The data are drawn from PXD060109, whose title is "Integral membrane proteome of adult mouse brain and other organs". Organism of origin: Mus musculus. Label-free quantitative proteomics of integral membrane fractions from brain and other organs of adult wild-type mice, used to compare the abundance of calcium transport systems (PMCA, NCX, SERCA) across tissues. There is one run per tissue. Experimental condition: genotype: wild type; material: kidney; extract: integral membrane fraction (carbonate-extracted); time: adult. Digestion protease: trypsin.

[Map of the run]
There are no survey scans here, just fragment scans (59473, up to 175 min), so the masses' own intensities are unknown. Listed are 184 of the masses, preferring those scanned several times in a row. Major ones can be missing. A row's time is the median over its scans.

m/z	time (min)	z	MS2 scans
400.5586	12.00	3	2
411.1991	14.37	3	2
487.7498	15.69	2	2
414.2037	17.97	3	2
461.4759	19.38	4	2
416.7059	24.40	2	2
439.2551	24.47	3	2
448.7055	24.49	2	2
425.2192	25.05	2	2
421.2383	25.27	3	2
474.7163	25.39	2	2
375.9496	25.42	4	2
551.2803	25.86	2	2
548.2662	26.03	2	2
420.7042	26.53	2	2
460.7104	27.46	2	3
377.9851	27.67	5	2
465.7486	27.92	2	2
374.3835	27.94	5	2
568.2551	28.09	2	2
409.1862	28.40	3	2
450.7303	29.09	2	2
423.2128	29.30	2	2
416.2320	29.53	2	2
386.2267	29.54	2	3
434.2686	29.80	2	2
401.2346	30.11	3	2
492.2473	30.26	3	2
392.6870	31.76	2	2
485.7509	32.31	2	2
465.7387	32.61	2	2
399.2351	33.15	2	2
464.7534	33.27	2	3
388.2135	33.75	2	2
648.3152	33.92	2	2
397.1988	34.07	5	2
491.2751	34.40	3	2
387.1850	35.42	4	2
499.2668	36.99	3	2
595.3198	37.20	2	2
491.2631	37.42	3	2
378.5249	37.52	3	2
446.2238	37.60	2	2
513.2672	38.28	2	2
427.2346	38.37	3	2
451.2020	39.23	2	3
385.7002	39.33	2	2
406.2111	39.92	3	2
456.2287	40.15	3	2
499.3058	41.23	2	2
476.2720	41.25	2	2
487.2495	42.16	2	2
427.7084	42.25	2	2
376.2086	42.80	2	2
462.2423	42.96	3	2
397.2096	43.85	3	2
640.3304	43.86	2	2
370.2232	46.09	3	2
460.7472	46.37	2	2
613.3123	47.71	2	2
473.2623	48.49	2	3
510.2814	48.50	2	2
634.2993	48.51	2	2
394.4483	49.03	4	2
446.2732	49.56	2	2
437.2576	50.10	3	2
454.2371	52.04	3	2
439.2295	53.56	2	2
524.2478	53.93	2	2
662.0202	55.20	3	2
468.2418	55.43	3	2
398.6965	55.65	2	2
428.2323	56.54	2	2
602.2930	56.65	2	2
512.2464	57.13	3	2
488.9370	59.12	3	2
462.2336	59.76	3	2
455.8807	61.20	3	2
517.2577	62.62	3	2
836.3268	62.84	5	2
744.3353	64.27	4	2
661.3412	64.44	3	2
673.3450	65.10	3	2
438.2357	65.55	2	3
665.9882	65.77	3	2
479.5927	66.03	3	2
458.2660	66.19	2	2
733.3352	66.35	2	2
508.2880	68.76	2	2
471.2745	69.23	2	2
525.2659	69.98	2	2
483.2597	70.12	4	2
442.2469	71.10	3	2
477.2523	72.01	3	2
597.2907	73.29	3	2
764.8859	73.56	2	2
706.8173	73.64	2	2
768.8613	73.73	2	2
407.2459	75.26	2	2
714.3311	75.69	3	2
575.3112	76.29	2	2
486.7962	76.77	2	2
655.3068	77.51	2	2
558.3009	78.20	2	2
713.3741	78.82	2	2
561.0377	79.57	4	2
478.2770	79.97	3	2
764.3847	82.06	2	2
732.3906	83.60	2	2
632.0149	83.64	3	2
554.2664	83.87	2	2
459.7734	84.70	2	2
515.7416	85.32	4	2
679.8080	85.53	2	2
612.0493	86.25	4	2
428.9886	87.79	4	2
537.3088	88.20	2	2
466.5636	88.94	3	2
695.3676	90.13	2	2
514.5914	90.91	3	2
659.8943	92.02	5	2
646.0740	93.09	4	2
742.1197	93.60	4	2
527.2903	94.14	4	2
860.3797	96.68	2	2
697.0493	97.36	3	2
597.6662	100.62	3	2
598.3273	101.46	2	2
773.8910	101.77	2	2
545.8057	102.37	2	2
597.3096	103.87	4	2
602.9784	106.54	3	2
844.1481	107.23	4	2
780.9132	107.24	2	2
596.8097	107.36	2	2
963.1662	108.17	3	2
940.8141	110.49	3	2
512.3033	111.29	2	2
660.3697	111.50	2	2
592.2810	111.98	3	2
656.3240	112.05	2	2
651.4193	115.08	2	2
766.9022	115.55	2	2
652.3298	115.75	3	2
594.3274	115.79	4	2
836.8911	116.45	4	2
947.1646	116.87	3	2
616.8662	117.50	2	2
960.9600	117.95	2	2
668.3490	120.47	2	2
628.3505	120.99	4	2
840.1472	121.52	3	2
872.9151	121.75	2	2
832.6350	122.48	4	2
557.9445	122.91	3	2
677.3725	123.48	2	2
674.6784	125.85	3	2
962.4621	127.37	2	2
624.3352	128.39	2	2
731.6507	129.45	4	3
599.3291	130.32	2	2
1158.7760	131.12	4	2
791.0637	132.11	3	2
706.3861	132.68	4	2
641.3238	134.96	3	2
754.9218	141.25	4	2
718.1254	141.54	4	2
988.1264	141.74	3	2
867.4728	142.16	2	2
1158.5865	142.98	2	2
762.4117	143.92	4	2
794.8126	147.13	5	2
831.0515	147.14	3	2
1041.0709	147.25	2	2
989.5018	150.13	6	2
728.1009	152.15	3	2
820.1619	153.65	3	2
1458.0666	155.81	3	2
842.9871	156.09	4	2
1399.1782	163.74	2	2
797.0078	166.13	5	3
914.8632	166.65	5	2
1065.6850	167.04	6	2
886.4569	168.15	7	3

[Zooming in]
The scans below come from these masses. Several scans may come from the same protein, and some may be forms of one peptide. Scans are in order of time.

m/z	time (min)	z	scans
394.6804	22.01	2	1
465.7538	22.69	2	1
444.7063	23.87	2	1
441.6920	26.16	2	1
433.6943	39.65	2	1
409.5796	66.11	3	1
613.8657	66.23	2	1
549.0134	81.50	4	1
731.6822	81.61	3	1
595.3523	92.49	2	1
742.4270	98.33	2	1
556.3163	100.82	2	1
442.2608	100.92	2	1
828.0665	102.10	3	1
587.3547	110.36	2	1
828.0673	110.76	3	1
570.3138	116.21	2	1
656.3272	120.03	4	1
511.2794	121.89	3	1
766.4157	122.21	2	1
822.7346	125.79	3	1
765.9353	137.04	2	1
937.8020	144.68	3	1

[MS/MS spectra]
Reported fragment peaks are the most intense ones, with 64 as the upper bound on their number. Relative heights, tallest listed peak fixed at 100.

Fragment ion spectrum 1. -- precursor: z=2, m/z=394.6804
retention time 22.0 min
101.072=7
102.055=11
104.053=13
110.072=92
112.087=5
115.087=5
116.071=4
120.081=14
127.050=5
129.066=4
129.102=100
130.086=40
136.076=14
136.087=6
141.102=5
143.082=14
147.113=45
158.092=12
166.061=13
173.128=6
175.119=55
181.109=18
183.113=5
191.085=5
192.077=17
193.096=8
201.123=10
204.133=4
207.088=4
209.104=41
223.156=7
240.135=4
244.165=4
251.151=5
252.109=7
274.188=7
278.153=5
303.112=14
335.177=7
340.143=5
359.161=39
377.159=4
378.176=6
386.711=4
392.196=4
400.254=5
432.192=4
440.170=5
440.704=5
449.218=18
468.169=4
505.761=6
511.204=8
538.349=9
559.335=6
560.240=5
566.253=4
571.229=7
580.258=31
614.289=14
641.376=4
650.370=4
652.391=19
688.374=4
Top candidate: AHMNGMK
Confidence: 0.99
Fragment assignments:
147.113	y1
278.153	y2
335.177	y3
449.218	y4
580.258	y5
359.161	y6++
209.104	b2
340.143	b3
511.204	b5
129.102	y1-H2O
130.086	y1-NH3
432.192	y4-NH3
181.109	a2
303.112	internal-MNG
440.170	internal-HMNG
104.053	immonium M
110.072	immonium H

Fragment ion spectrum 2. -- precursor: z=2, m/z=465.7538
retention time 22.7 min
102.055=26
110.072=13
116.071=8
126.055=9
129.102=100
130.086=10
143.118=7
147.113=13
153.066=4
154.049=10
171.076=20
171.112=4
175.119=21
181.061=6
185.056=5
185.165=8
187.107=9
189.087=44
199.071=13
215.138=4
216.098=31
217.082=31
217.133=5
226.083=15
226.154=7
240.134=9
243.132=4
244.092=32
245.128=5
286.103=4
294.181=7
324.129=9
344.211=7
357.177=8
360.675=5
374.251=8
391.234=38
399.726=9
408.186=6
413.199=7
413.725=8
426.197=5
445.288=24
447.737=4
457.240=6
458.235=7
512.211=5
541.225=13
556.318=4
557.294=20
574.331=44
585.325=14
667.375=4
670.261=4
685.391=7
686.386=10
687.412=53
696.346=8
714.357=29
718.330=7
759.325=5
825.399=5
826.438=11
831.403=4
Top candidate: NELEAAKR
Confidence: 0.99
Fragment assignments:
175.119	y1
374.251	y3
445.288	y4
574.331	y5
687.412	y6
344.211	y6++
244.092	b2
357.177	b3
556.318	y5-H2O
399.726	y7-H2O++
226.083	b2-H2O
216.098	a2
457.240	precursor-NH3++
102.055	immonium E

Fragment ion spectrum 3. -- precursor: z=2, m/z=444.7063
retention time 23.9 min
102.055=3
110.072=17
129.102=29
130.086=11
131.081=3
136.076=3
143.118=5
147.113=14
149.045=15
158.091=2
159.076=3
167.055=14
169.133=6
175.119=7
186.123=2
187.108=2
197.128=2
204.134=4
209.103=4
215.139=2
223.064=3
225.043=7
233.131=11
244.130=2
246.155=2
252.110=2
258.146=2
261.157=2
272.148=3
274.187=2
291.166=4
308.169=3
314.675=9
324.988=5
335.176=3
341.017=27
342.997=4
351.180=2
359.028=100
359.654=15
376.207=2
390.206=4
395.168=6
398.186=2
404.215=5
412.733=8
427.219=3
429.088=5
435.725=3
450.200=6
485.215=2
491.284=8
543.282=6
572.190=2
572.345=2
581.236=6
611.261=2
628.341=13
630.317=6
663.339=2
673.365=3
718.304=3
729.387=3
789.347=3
Relative to scan 1, the neutral mass is about 100.05 Da heavier. The peaks in common include that scan's y1 and y3. Shifted by that mass: that scan's b5 to 611.261 (b6 here).
Top candidate: VAHMN[Deamidated]GMK
Confidence: 0.98
Fragment assignments:
147.113	y1
335.176	y3
450.200	y4
581.236	y5
718.304	y6
359.654	y6++
789.347	y7
395.168	y7++
308.169	b3
611.261	b6
129.102	y1-H2O
130.086	y1-NH3
143.118	a2
110.072	immonium H

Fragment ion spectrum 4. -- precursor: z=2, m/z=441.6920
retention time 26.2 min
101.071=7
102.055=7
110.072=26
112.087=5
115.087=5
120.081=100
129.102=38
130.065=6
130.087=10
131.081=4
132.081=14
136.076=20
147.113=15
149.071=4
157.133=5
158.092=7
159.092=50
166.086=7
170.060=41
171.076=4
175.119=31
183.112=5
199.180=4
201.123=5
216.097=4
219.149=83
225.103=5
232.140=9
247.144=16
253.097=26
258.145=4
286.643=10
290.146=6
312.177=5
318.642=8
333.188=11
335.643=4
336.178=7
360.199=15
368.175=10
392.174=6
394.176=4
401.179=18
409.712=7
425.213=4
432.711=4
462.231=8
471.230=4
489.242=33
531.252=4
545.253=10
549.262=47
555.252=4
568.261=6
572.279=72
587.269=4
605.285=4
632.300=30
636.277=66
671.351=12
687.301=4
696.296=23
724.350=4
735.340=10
Top candidate: WM[Oxidation]SESAR
Confidence: 0.99
Fragment assignments:
175.119	y1
333.188	y3
462.231	y4
549.262	y5
696.296	y6
158.092	y1-NH3
531.252	y5-H2O
632.300	y6-CH4SO
102.055	immonium E
112.087	immonium R-NH3
159.092	immonium W
Probably mixed in: FVM[Oxidation]EQGR (2+), giving y2 232.140, b2 247.144, y3 360.199, y4 489.242, y5 636.277, y6 735.340

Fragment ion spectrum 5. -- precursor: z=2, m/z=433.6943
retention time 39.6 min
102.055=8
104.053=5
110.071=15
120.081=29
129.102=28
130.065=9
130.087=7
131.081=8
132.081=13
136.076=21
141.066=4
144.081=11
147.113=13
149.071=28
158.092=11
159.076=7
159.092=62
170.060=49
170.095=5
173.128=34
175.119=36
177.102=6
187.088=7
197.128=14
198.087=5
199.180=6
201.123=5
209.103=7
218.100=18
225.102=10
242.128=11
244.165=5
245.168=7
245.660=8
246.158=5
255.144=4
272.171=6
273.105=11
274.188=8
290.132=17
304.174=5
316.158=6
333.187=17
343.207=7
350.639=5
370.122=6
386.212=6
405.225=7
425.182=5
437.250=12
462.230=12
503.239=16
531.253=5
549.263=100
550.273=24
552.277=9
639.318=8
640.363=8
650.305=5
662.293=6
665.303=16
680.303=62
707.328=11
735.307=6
Compared with scan 4, the neutral mass is about 16.00 Da lighter. Recurring here: that scan's y1, y3, y4 and y5. Shifted by that mass: that scan's y6 to 680.303.
Top candidate: WMSESAR
Confidence: 0.99
Fragment assignments:
175.119	y1
246.158	y2
333.187	y3
462.230	y4
549.263	y5
680.303	y6
158.092	y1-NH3
316.158	y3-NH3
531.253	y5-H2O
662.293	y6-H2O
290.132	a2
425.182	precursor-NH3++
102.055	immonium E
104.053	immonium M
159.092	immonium W

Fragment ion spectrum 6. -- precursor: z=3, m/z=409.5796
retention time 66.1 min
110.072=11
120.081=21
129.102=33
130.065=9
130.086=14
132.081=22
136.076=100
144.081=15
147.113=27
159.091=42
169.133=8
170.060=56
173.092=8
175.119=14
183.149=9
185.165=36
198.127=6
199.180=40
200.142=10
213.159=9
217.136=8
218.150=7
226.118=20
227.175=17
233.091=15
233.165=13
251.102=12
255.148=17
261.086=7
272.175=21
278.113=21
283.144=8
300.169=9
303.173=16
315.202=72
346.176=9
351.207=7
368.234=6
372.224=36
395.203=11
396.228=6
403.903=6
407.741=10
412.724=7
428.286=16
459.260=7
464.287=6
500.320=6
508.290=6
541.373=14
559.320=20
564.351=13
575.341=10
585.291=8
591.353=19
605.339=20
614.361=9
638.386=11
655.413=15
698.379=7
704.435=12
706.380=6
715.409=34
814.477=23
Top candidate: WLIVTNKPQK
Confidence: 0.99
Fragment assignments:
147.113	y1
372.224	y3
500.320	y4
614.361	y5
715.409	y6
814.477	y7
407.741	y7++
464.287	y8++
300.169	b2
129.102	y1-H2O
130.086	y1-NH3
698.379	y6-NH3
272.175	a2
403.903	precursor-NH3+++
159.091	immonium W
Probably mixed in: YNLLPAK (2+), giving y2 218.150, b2 278.113, y3 315.202, y4 428.286, y5 541.373, y6 655.413

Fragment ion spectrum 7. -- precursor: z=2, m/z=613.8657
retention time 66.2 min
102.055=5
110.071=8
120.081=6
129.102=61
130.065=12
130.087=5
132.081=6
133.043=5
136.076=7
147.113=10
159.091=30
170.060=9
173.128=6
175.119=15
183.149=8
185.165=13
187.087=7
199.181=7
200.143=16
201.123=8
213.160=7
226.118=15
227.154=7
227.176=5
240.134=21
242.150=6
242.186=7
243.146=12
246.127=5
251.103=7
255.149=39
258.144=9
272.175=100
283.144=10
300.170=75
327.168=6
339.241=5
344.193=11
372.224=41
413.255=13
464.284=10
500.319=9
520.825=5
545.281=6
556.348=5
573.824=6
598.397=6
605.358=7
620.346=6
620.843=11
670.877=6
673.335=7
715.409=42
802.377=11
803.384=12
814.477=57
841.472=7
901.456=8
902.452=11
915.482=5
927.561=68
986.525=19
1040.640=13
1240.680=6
The same neutral mass as scan 6, in a different charge state and at about the same time. Shared peaks include that scan's b2, y1, y3, y4, y6, y7 and y8++.
Top candidate: WLIVTNKPQK
Confidence: 0.99
Fragment assignments:
147.113	y1
372.224	y3
500.319	y4
715.409	y6
814.477	y7
927.561	y8
464.284	y8++
1040.640	y9
520.825	y9++
300.170	b2
413.255	b3
129.102	y1-H2O
130.087	y1-NH3
258.144	y2-NH3
272.175	a2
605.358	precursor-NH3++
173.128	internal-VT-CO
185.165	internal-IV-CO
199.181	internal-LI-CO
201.123	internal-VT
213.160	internal-IV
226.118	internal-PQ
227.176	internal-LI
243.146	internal-NK
344.193	internal-TNK
159.091	immonium W

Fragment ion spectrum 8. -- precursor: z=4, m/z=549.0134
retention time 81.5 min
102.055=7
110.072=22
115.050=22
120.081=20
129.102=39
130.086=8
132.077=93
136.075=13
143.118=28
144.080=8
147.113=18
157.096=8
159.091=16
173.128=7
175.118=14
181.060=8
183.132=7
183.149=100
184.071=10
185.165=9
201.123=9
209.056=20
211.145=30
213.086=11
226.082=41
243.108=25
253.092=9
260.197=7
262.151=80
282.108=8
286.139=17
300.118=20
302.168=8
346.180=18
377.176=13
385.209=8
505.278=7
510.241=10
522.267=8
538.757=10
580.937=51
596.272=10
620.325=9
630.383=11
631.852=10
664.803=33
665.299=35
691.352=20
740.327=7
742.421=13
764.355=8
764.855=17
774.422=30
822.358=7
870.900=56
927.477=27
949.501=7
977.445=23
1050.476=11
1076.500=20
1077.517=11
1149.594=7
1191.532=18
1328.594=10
Top candidate: NQPLPDSIHDVGNDWKDSR
Confidence: 0.99
Fragment assignments:
175.118	y1
262.151	y2
377.176	y3
505.278	y4
691.352	y5
346.180	y5++
977.445	y8
1076.500	y9
538.757	y9++
1191.532	y10
596.272	y10++
1328.594	y11
664.803	y11++
764.855	y13++
510.241	y13+++
870.900	y15++
580.937	y15+++
243.108	b2
226.082	b2-NH3
129.102	internal-VG-CO
157.096	internal-VG
173.128	internal-SI-CO
183.149	internal-PL-CO
201.123	internal-SI
211.145	internal-PL
213.086	internal-PD
253.092	internal-HD
282.108	internal-PDS-H2O
300.118	internal-PDS
110.072	immonium H
159.091	immonium W
665.299	y11++ 13C

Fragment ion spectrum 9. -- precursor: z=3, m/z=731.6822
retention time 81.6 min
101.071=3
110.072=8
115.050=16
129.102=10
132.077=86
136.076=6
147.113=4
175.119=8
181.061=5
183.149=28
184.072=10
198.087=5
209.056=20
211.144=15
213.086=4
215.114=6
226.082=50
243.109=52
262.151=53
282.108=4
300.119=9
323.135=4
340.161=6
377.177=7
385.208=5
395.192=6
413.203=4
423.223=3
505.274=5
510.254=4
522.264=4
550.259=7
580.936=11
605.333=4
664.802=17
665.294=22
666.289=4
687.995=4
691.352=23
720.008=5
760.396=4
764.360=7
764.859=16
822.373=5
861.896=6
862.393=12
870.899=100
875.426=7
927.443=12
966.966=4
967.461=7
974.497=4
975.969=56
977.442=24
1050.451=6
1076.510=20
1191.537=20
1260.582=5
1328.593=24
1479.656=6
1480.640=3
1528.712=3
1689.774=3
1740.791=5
The same neutral mass as scan 8, at another charge and at about the same time. Recurring here: scan 8's y5, y8, y9, y10, y11, y11++, y13++ and y15++.
Top candidate: NQPLPDSIHDVGNDWKDSR
Confidence: 0.99
Fragment assignments:
175.119	y1
262.151	y2
377.177	y3
505.274	y4
691.352	y5
977.442	y8
1076.510	y9
1191.537	y10
1328.593	y11
664.802	y11++
1528.712	y13
764.859	y13++
822.373	y14++
1740.791	y15
870.899	y15++
927.443	y16++
975.969	y17++
243.109	b2
340.161	b3
861.896	y15-H2O++
862.393	y15-NH3++
966.966	y17-H2O++
967.461	y17-NH3++
226.082	b2-NH3
323.135	b3-NH3
550.259	b10-H2O++
215.114	a2
183.149	internal-PL-CO
211.144	internal-PL
213.086	internal-PD
282.108	internal-PDS-H2O
300.119	internal-PDS
413.203	internal-LPDS
423.223	internal-PLPD
510.254	internal-PLPDS
101.071	immonium Q
110.072	immonium H

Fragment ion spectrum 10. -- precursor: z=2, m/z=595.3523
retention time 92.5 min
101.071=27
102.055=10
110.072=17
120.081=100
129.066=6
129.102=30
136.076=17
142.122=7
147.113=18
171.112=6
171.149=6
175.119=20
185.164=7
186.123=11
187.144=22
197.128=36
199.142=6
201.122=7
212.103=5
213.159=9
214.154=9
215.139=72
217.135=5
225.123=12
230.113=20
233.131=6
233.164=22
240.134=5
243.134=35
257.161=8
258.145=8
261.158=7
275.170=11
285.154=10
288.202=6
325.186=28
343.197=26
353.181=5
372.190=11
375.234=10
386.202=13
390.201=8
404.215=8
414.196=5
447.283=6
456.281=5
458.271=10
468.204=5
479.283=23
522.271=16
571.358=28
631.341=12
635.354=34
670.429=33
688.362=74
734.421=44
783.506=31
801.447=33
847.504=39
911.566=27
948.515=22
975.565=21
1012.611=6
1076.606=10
Top candidate: ITQLVLM[Oxidation]SLR
Confidence: 0.99
Fragment assignments:
175.119	y1
288.202	y2
375.234	y3
522.271	y4
635.354	y5
734.421	y6
847.504	y7
975.565	y8
1076.606	y9
215.139	b2
343.197	b3
456.281	b4
458.271	y4-CH4SO
571.358	y5-CH4SO
783.506	y7-CH4SO
911.566	y8-CH4SO
479.283	y8-H2O++
1012.611	y9-CH4SO
197.128	b2-H2O
325.186	b3-H2O
187.144	a2
101.071	immonium Q
Probably mixed in: ELFLGNIEQK (2+), giving y1 147.113, b2 243.134, y2 275.170, b3 390.201, y3 404.215, y5 631.341, y6 688.362, y7 801.447, y8 948.515

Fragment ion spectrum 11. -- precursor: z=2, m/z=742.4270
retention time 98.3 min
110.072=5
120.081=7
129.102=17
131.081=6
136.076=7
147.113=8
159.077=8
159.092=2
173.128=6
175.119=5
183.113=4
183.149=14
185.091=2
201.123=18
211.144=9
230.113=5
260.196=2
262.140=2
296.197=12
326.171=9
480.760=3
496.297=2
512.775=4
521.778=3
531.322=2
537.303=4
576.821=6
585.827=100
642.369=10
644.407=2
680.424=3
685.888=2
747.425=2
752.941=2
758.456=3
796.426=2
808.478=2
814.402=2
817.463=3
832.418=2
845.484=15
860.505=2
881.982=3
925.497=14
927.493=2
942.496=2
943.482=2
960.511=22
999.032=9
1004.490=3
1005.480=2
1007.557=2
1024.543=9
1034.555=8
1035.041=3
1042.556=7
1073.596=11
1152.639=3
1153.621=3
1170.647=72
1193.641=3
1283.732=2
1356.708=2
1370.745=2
Top candidate: ISIPLDSNLRLDK
Confidence: 0.99
Fragment assignments:
147.113	y1
262.140	y2
531.322	y4
644.407	y5
758.456	y6
845.484	y7
960.511	y8
480.760	y8++
1073.596	y9
537.303	y9++
1170.647	y10
585.827	y10++
1283.732	y11
642.369	y11++
685.888	y12++
201.123	b2
129.102	y1-H2O
942.496	y8-H2O
943.482	y8-NH3
1152.639	y10-H2O
1153.621	y10-NH3
576.821	y10-H2O++
183.113	b2-H2O
296.197	b3-H2O
173.128	a2
183.149	internal-IP-CO
211.144	internal-IP
326.171	internal-PLD
Probably mixed in: SAAFSEEQRVEALQAIHLAR (3+), giving b2 159.077, y1 175.119, b3 230.113, y4 496.297, y6 680.424, y7 808.478

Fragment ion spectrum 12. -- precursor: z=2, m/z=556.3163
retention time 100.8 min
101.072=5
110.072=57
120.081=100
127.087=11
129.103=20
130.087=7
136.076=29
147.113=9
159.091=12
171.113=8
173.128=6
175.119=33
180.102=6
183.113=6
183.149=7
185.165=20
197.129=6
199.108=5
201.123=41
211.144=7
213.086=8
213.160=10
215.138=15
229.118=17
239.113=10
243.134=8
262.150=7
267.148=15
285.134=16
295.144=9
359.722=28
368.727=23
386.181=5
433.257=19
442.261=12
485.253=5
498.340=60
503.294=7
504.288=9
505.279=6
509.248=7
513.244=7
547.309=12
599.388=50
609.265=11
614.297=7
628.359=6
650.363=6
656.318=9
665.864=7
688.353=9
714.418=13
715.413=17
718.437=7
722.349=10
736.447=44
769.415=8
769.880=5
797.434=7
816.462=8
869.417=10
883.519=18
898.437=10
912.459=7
Top candidate: DLFHTPILR
Confidence: 0.99
Fragment assignments:
175.119	y1
498.340	y4
599.388	y5
736.447	y6
368.727	y6++
883.519	y7
442.261	y7++
229.118	b2
513.244	b4
614.297	b5
718.437	y6-H2O
359.722	y6-H2O++
433.257	y7-H2O++
201.123	a2
485.253	a4
547.309	precursor-H2O++
171.113	internal-TP-CO
183.149	internal-PI-CO
199.108	internal-TP
211.144	internal-PI
239.113	internal-HT
285.134	internal-FH
386.181	internal-FHT
110.072	immonium H
120.081	immonium F

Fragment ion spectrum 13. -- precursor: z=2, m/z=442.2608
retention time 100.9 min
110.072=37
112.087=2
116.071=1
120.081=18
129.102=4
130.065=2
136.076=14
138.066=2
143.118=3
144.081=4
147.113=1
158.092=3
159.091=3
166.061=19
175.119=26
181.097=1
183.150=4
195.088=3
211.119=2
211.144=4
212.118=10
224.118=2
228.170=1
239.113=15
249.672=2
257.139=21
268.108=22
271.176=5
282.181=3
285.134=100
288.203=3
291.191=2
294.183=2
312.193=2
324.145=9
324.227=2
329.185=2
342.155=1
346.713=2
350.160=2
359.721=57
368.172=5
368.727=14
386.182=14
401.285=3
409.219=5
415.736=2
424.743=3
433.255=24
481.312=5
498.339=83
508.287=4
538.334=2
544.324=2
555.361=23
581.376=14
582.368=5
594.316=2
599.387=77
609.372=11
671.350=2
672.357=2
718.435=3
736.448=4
Against scan 12, the neutral mass is about 228.11 Da lighter. Shared peaks include scan 12's y1, y4, y5, y6 and y6++. Moved by the same mass: scan 12's b4 to 285.134 (b2 here), b5 to 386.182 (b3 here).
Top candidate: FHTPILR
Confidence: 0.99
Fragment assignments:
175.119	y1
288.203	y2
401.285	y3
498.339	y4
249.672	y4++
599.387	y5
736.448	y6
368.727	y6++
285.134	b2
386.182	b3
158.092	y1-NH3
271.176	y2-NH3
481.312	y4-NH3
581.376	y5-H2O
291.191	y5-H2O++
718.435	y6-H2O
359.721	y6-H2O++
368.172	b3-H2O
257.139	a2
433.255	precursor-H2O++
183.150	internal-PI-CO
211.119	internal-HT-CO
211.144	internal-PI
239.113	internal-HT
294.183	internal-TPI-H2O
312.193	internal-TPI
324.227	internal-PIL
110.072	immonium H
112.087	immonium R-NH3
120.081	immonium F

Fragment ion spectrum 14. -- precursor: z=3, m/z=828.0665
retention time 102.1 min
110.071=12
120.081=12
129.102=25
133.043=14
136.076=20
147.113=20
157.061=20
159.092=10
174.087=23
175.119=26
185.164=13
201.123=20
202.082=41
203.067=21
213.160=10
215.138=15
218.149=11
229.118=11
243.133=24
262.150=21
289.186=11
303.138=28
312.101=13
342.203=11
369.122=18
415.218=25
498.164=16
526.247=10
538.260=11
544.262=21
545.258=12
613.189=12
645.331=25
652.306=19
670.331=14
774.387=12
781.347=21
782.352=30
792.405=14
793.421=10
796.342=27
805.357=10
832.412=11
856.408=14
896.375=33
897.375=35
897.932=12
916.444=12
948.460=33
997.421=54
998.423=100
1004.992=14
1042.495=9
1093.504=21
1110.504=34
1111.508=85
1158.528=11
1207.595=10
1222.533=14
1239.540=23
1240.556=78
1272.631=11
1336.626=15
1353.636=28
Top candidate: NSGNTLTMEVVEASM[Oxidation]KNELEAAK
Confidence: 0.99
Fragment assignments:
147.113	y1
218.149	y2
289.186	y3
1207.595	y11
1336.626	y12
832.412	y15++
897.932	y16++
948.460	y17++
1004.992	y18++
202.082	b2
129.102	y1-H2O
201.123	y2-NH3
1272.631	y12-CH4SO
174.087	a2

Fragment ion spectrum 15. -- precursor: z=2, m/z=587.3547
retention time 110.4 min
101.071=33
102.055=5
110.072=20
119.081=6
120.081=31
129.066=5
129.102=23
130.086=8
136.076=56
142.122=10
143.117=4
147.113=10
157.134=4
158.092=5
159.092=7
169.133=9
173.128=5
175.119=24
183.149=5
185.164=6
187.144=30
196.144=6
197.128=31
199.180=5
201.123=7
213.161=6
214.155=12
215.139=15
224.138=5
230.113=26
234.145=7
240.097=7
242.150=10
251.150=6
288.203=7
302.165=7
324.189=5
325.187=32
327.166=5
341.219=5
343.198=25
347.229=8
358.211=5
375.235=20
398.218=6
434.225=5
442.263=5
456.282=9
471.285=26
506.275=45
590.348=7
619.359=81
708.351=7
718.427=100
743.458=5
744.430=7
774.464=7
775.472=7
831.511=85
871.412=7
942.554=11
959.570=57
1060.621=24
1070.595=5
Compared with scan 10, this peptide measures about 16.00 Da lighter. Shared peaks include that scan's b2, b3, b4, y1, y2 and y3. Shifted by that mass: scan 10's y4 to 506.275, y5 to 619.359, y6 to 718.427, y7 to 831.511, y8 to 959.570.
Top candidate: ITQLVLMSLR
Confidence: 0.99
Fragment assignments:
175.119	y1
288.203	y2
375.235	y3
506.275	y4
619.359	y5
718.427	y6
831.511	y7
959.570	y8
1060.621	y9
215.139	b2
343.198	b3
456.282	b4
158.092	y1-NH3
358.211	y3-NH3
471.285	y8-H2O++
197.128	b2-H2O
325.187	b3-H2O
187.144	a2
173.128	internal-SL-CO
185.164	internal-LV-CO
201.123	internal-SL
213.161	internal-LV
214.155	internal-QL-CO
230.113	internal-TQ
242.150	internal-QL
341.219	internal-QLV
442.263	internal-TQLV
101.071	immonium Q

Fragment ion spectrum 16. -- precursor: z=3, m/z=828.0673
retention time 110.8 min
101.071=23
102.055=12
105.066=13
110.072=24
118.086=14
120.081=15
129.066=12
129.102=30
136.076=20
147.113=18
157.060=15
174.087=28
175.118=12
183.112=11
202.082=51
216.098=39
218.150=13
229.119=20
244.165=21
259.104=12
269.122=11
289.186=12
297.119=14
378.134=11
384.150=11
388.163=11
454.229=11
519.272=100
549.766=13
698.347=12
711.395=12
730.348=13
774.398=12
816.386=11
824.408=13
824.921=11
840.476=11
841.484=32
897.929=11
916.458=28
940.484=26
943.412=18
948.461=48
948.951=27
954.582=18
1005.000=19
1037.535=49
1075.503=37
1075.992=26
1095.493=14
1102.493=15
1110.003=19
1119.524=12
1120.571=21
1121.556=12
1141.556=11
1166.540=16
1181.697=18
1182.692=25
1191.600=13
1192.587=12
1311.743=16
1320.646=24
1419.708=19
The same precursor as scan 14, but 9 min later. A modification may sit on another residue here, which would move the fragments between the two sites. Recurring here: scan 14's b2, y1, y2, y3, y16++, y17++ and y18++.
Top candidate: NSGNTLTM[Oxidation]EVVEASMKNELEAAK
Confidence: 0.99
Fragment assignments:
147.113	y1
218.150	y2
289.186	y3
774.398	y7
1120.571	y10
1191.600	y11
1320.646	y12
1419.708	y13
824.408	y15++
897.929	y16++
948.461	y17++
1005.000	y18++
202.082	b2
259.104	b3
129.102	y1-H2O
916.458	y17-CH4SO++
174.087	a2
378.134	internal-TM[Oxidation]E
102.055	immonium E

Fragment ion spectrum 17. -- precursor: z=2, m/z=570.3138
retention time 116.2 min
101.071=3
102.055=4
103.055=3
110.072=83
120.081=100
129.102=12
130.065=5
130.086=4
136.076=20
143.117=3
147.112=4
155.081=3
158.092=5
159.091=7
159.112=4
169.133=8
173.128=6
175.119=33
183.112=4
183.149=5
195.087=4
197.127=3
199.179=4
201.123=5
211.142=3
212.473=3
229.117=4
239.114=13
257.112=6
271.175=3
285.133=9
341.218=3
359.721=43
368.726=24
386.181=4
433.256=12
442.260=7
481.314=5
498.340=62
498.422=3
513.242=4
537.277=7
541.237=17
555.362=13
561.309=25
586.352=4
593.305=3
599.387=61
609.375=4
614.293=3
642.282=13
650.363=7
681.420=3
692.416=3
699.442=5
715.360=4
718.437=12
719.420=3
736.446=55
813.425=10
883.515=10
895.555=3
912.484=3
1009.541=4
Against scan 12, the neutral mass is about 28.00 Da heavier. The peaks in common include scan 12's y1, y4, y5, y6, y6++, y7 and y7++. Shifted by that mass: scan 12's b2 to 257.112, b4 to 541.237, b5 to 642.282.
Top candidate: [Formyl]-DLFHTPILR
Confidence: 0.85
Fragment assignments:
175.119	y1
498.340	y4
599.387	y5
736.446	y6
368.726	y6++
883.515	y7
442.260	y7++
257.112	b2
541.237	b4
642.282	b5
158.092	y1-NH3
271.175	y2-NH3
481.314	y4-NH3
718.437	y6-H2O
719.420	y6-NH3
359.721	y6-H2O++
433.256	y7-H2O++
229.117	a2
513.242	a4
614.293	a5
561.309	precursor-H2O++
183.149	internal-PI-CO
211.142	internal-PI
239.114	internal-HT
285.133	internal-FH
386.181	internal-FHT
110.072	immonium H
120.081	immonium F

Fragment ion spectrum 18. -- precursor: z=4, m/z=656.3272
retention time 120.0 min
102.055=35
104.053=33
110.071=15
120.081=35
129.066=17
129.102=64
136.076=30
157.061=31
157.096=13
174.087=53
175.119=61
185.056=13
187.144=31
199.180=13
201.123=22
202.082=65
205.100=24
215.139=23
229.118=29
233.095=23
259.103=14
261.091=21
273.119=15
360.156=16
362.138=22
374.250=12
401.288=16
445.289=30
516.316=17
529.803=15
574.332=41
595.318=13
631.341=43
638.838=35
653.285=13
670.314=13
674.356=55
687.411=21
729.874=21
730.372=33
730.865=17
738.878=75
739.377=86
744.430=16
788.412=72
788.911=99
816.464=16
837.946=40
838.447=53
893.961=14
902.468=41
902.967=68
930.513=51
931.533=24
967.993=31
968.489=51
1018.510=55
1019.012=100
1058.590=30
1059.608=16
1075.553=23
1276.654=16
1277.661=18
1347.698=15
Compared with scan 2, this peptide measures about 1691.79 Da heavier. The peaks in common include that scan's y1, y3, y4, y5 and y6.
Top candidate: NSGNTLTMEVVEASMKNELEAAKR
Confidence: 0.99
Fragment assignments:
175.119	y1
374.250	y3
445.289	y4
574.332	y5
687.411	y6
816.464	y7
930.513	y8
1058.590	y9
529.803	y9++
595.318	y10++
1276.654	y11
638.838	y11++
1347.698	y12
674.356	y12++
738.878	y13++
788.412	y14++
837.946	y15++
902.468	y16++
967.993	y17++
1018.510	y18++
202.082	b2
259.103	b3
729.874	y13-H2O++
730.372	y13-NH3++
893.961	y16-NH3++
185.056	b2-NH3
670.314	b7-H2O
174.087	a2
187.144	internal-TL-CO
201.123	internal-EV-CO
205.100	internal-TM-CO
215.139	internal-TL
229.118	internal-EV
233.095	internal-TM
261.091	internal-ME
273.119	internal-GNT
360.156	internal-MEV
362.138	internal-TME
102.055	immonium E
104.053	immonium M
739.377	y13++ 13C
788.911	y14++ 13C
838.447	y15++ 13C
902.967	y16++ 13C
968.489	y17++ 13C
1019.012	y18++ 13C
1277.661	y11 13C

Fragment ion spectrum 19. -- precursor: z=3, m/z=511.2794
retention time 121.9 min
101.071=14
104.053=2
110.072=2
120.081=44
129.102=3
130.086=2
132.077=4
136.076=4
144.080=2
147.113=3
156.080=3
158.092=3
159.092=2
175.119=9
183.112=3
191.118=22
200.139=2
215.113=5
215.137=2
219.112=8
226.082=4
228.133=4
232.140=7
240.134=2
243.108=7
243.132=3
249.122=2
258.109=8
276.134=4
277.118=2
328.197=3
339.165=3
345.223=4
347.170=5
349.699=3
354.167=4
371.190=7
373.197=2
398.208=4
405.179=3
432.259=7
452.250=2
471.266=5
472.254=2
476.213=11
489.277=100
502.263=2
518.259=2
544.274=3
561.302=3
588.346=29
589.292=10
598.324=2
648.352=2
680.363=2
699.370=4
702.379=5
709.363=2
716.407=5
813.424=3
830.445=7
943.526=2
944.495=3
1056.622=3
Top candidate: AFQELLNQVGSLGR
Confidence: 0.99
Fragment assignments:
175.119	y1
232.140	y2
345.223	y3
432.259	y4
489.277	y5
588.346	y6
716.407	y7
830.445	y8
943.526	y9
1056.622	y10
219.112	b2
347.170	b3
476.213	b4
589.292	b5
702.379	b6
944.495	b8
158.092	y1-NH3
215.113	y2-NH3
328.197	y3-NH3
471.266	y5-H2O
472.254	y5-NH3
699.370	y7-NH3
349.699	y7-H2O++
813.424	y8-NH3
648.352	y12-H2O++
191.118	a2
561.302	a5
200.139	internal-LN-CO
215.137	internal-EL-CO
228.133	internal-LN
243.108	internal-NQ
243.132	internal-EL
258.109	internal-QE
276.134	internal-FQ
371.190	internal-QEL
405.179	internal-FQE
518.259	internal-FQEL
101.071	immonium Q
120.081	immonium F

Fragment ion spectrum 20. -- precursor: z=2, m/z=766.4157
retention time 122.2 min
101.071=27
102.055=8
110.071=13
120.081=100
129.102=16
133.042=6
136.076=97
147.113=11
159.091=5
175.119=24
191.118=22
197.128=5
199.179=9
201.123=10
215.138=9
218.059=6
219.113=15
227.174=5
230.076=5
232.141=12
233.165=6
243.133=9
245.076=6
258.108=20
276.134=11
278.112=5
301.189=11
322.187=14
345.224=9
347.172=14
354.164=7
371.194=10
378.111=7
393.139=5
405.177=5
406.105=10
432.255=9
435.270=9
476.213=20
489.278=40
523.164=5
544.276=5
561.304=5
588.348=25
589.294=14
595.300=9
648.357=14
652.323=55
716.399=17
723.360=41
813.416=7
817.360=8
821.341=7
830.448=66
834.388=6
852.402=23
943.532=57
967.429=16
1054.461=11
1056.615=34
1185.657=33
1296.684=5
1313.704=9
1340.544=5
Same neutral mass as scan 19, at another charge and at about the same time. Recurring here: that scan's y3, y4, y5, y6, y7, y8, y9 and y10.
Top candidate: AFQELLNQVGSLGR
Confidence: 0.99
Fragment assignments:
175.119	y1
232.141	y2
345.224	y3
432.255	y4
489.278	y5
588.348	y6
716.399	y7
830.448	y8
943.532	y9
1056.615	y10
1185.657	y11
1313.704	y12
219.113	b2
347.172	b3
476.213	b4
589.294	b5
813.416	y8-NH3
1296.684	y12-NH3
648.357	y12-H2O++
191.118	a2
561.304	a5
199.179	internal-LL-CO
201.123	internal-SL
215.138	internal-EL-CO
227.174	internal-LL
243.133	internal-EL
258.108	internal-QE
276.134	internal-FQ
371.194	internal-QEL
405.177	internal-FQE
101.071	immonium Q
102.055	immonium E
120.081	immonium F

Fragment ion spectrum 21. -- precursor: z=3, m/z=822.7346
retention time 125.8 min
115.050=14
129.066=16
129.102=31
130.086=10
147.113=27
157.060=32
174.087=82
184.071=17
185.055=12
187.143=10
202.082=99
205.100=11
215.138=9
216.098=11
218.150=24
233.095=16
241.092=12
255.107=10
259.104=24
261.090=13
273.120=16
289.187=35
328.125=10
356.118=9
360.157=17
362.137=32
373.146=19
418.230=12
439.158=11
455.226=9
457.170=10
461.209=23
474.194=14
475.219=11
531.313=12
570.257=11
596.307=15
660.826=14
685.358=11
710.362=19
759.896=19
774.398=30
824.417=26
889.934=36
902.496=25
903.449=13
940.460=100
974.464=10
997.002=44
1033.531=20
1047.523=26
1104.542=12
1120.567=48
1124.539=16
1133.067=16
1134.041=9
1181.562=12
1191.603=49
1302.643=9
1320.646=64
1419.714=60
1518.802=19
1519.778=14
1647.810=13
Against scan 14, this peptide measures about 16.00 Da lighter. Shared peaks include scan 14's b2, y1, y2 and y3. Moved by the same mass, divided by the ion's charge: scan 14's y11 to 1191.603, y12 to 1320.646, y15++ to 824.417, y16++ to 889.934, y17++ to 940.460.
Top candidate: NSGNTLTMEVVEASMKNELEAAK
Confidence: 0.99
Fragment assignments:
147.113	y1
218.150	y2
289.187	y3
418.230	y4
531.313	y5
774.398	y7
902.496	y8
1033.531	y9
1120.567	y10
1191.603	y11
596.307	y11++
1320.646	y12
660.826	y12++
1419.714	y13
710.362	y13++
759.896	y14++
824.417	y15++
889.934	y16++
940.460	y17++
997.002	y18++
1047.523	y19++
1104.542	y20++
1133.067	y21++
202.082	b2
259.104	b3
373.146	b4
474.194	b5
129.102	y1-H2O
130.086	y1-NH3
1302.643	y12-H2O
1124.539	y21-NH3++
184.071	b2-H2O
185.055	b2-NH3
241.092	b3-H2O
356.118	b4-NH3
457.170	b5-NH3
570.257	b6-NH3
174.087	a2
187.143	internal-TL-CO
205.100	internal-TM-CO
215.138	internal-TL
216.098	internal-NT
233.095	internal-TM
255.107	internal-GNT-H2O
261.090	internal-ME
273.120	internal-GNT
360.157	internal-MEV
362.137	internal-TME
461.209	internal-TMEV
475.219	internal-LTME

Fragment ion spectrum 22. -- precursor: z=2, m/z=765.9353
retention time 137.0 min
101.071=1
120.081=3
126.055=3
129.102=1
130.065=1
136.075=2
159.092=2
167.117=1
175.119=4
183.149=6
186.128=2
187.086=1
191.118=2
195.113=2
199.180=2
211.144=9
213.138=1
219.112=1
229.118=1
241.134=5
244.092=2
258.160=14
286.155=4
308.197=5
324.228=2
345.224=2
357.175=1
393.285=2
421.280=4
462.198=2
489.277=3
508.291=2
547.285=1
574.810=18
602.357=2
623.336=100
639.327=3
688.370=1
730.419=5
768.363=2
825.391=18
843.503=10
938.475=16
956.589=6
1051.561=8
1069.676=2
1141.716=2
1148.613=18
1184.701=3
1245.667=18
Top candidate: AFQDLIIQIGSLGR
Confidence: 0.90
Fragment assignments:
175.119	y1
345.224	y3
489.277	y5
602.357	y6
730.419	y7
843.503	y8
956.589	y9
1069.676	y10
1184.701	y11
219.112	b2
462.198	b4
688.370	b6
191.118	a2
101.071	immonium Q
120.081	immonium F

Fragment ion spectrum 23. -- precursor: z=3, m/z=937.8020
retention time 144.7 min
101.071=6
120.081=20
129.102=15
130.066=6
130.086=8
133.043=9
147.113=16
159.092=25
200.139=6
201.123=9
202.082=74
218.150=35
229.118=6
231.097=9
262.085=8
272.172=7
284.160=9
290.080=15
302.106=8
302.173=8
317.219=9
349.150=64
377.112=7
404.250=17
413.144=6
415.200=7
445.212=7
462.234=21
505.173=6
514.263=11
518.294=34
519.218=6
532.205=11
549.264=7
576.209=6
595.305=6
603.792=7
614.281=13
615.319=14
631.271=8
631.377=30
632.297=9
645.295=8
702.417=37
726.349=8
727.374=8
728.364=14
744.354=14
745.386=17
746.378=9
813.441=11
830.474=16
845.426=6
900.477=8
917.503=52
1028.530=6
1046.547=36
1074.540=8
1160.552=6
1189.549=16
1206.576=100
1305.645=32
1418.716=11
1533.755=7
Top candidate: SNFLSTIVTEWDLVC[Carbamidomethyl]ESQALNSVAK
Confidence: 0.99
Fragment assignments:
147.113	y1
218.150	y2
317.219	y3
404.250	y4
518.294	y5
631.377	y6
702.417	y7
830.474	y8
917.503	y9
1046.547	y10
1206.576	y11
603.792	y11++
1305.645	y12
1533.755	y14
202.082	b2
349.150	b3
462.234	b4
549.264	b5
129.102	y1-H2O
130.086	y1-NH3
200.139	y2-H2O
201.123	y2-NH3
813.441	y8-NH3
900.477	y9-NH3
1028.530	y10-H2O
1189.549	y11-NH3
445.212	b4-NH3
632.297	b6-H2O
745.386	b7-H2O
746.378	b7-NH3
1074.540	b10-H2O
229.118	internal-DL
231.097	internal-TE
262.085	internal-C[Carbamidomethyl]E-CO
284.160	internal-LST-H2O
290.080	internal-C[Carbamidomethyl]E
302.173	internal-LST
377.112	internal-C[Carbamidomethyl]ES
415.200	internal-WDL
505.173	internal-C[Carbamidomethyl]ESQ
514.263	internal-WDLV
532.205	internal-TEWD
101.071	immonium Q
120.081	immonium F
133.043	immonium C(cam)
159.092	immonium W

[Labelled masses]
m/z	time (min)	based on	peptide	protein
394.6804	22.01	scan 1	AHMNGMK	Slc22a30
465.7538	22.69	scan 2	NELEAAKR	Slc22a30
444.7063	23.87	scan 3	VAHMN[Deamidated]GMK	Slc22a30
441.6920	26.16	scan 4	WM[Oxidation]SESAR	Slc22a30
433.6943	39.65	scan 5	WMSESAR	Slc22a30
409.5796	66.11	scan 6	WLIVTNKPQK	Slc22a30
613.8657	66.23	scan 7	WLIVTNKPQK	Slc22a30
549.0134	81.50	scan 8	NQPLPDSIHDVGNDWKDSR	a variant or close relative of Slc22a30
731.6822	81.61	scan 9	NQPLPDSIHDVGNDWKDSR	a variant or close relative of Slc22a30
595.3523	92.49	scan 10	ITQLVLM[Oxidation]SLR	Slc22a30
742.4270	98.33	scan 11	ISIPLDSNLRLDK	Slc22a30
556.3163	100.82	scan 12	DLFHTPILR	Slc22a30
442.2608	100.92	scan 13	FHTPILR	Slc22a30
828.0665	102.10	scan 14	NSGNTLTMEVVEASM[Oxidation]KNELEAAK	Slc22a30
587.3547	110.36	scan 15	ITQLVLMSLR	Slc22a30
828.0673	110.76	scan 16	NSGNTLTM[Oxidation]EVVEASMKNELEAAK	Slc22a30
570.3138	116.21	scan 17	[Formyl]-DLFHTPILR	Slc22a30
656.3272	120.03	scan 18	NSGNTLTMEVVEASMKNELEAAKR	Slc22a30
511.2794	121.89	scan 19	AFQELLNQVGSLGR	Slc22a30
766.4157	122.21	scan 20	AFQELLNQVGSLGR	Slc22a30
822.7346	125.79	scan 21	NSGNTLTMEVVEASMKNELEAAK	Slc22a30
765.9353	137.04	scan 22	AFQDLIIQIGSLGR	a variant or close relative of Slc22a30
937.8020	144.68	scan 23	SNFLSTIVTEWDLVC[Carbamidomethyl]ESQALNSVAK	Slc22a30

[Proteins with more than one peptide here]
- Scans 1, 2, 3, 4, 5, 6, 7, 8, 9, 10, 11, 12, 13, 14, 15, 16, 17, 18, 19, 20, 21, 22 and 23: 15 peptides of Solute carrier family 22, member 30 (Slc22a30, Q96LX3) or of its close relatives.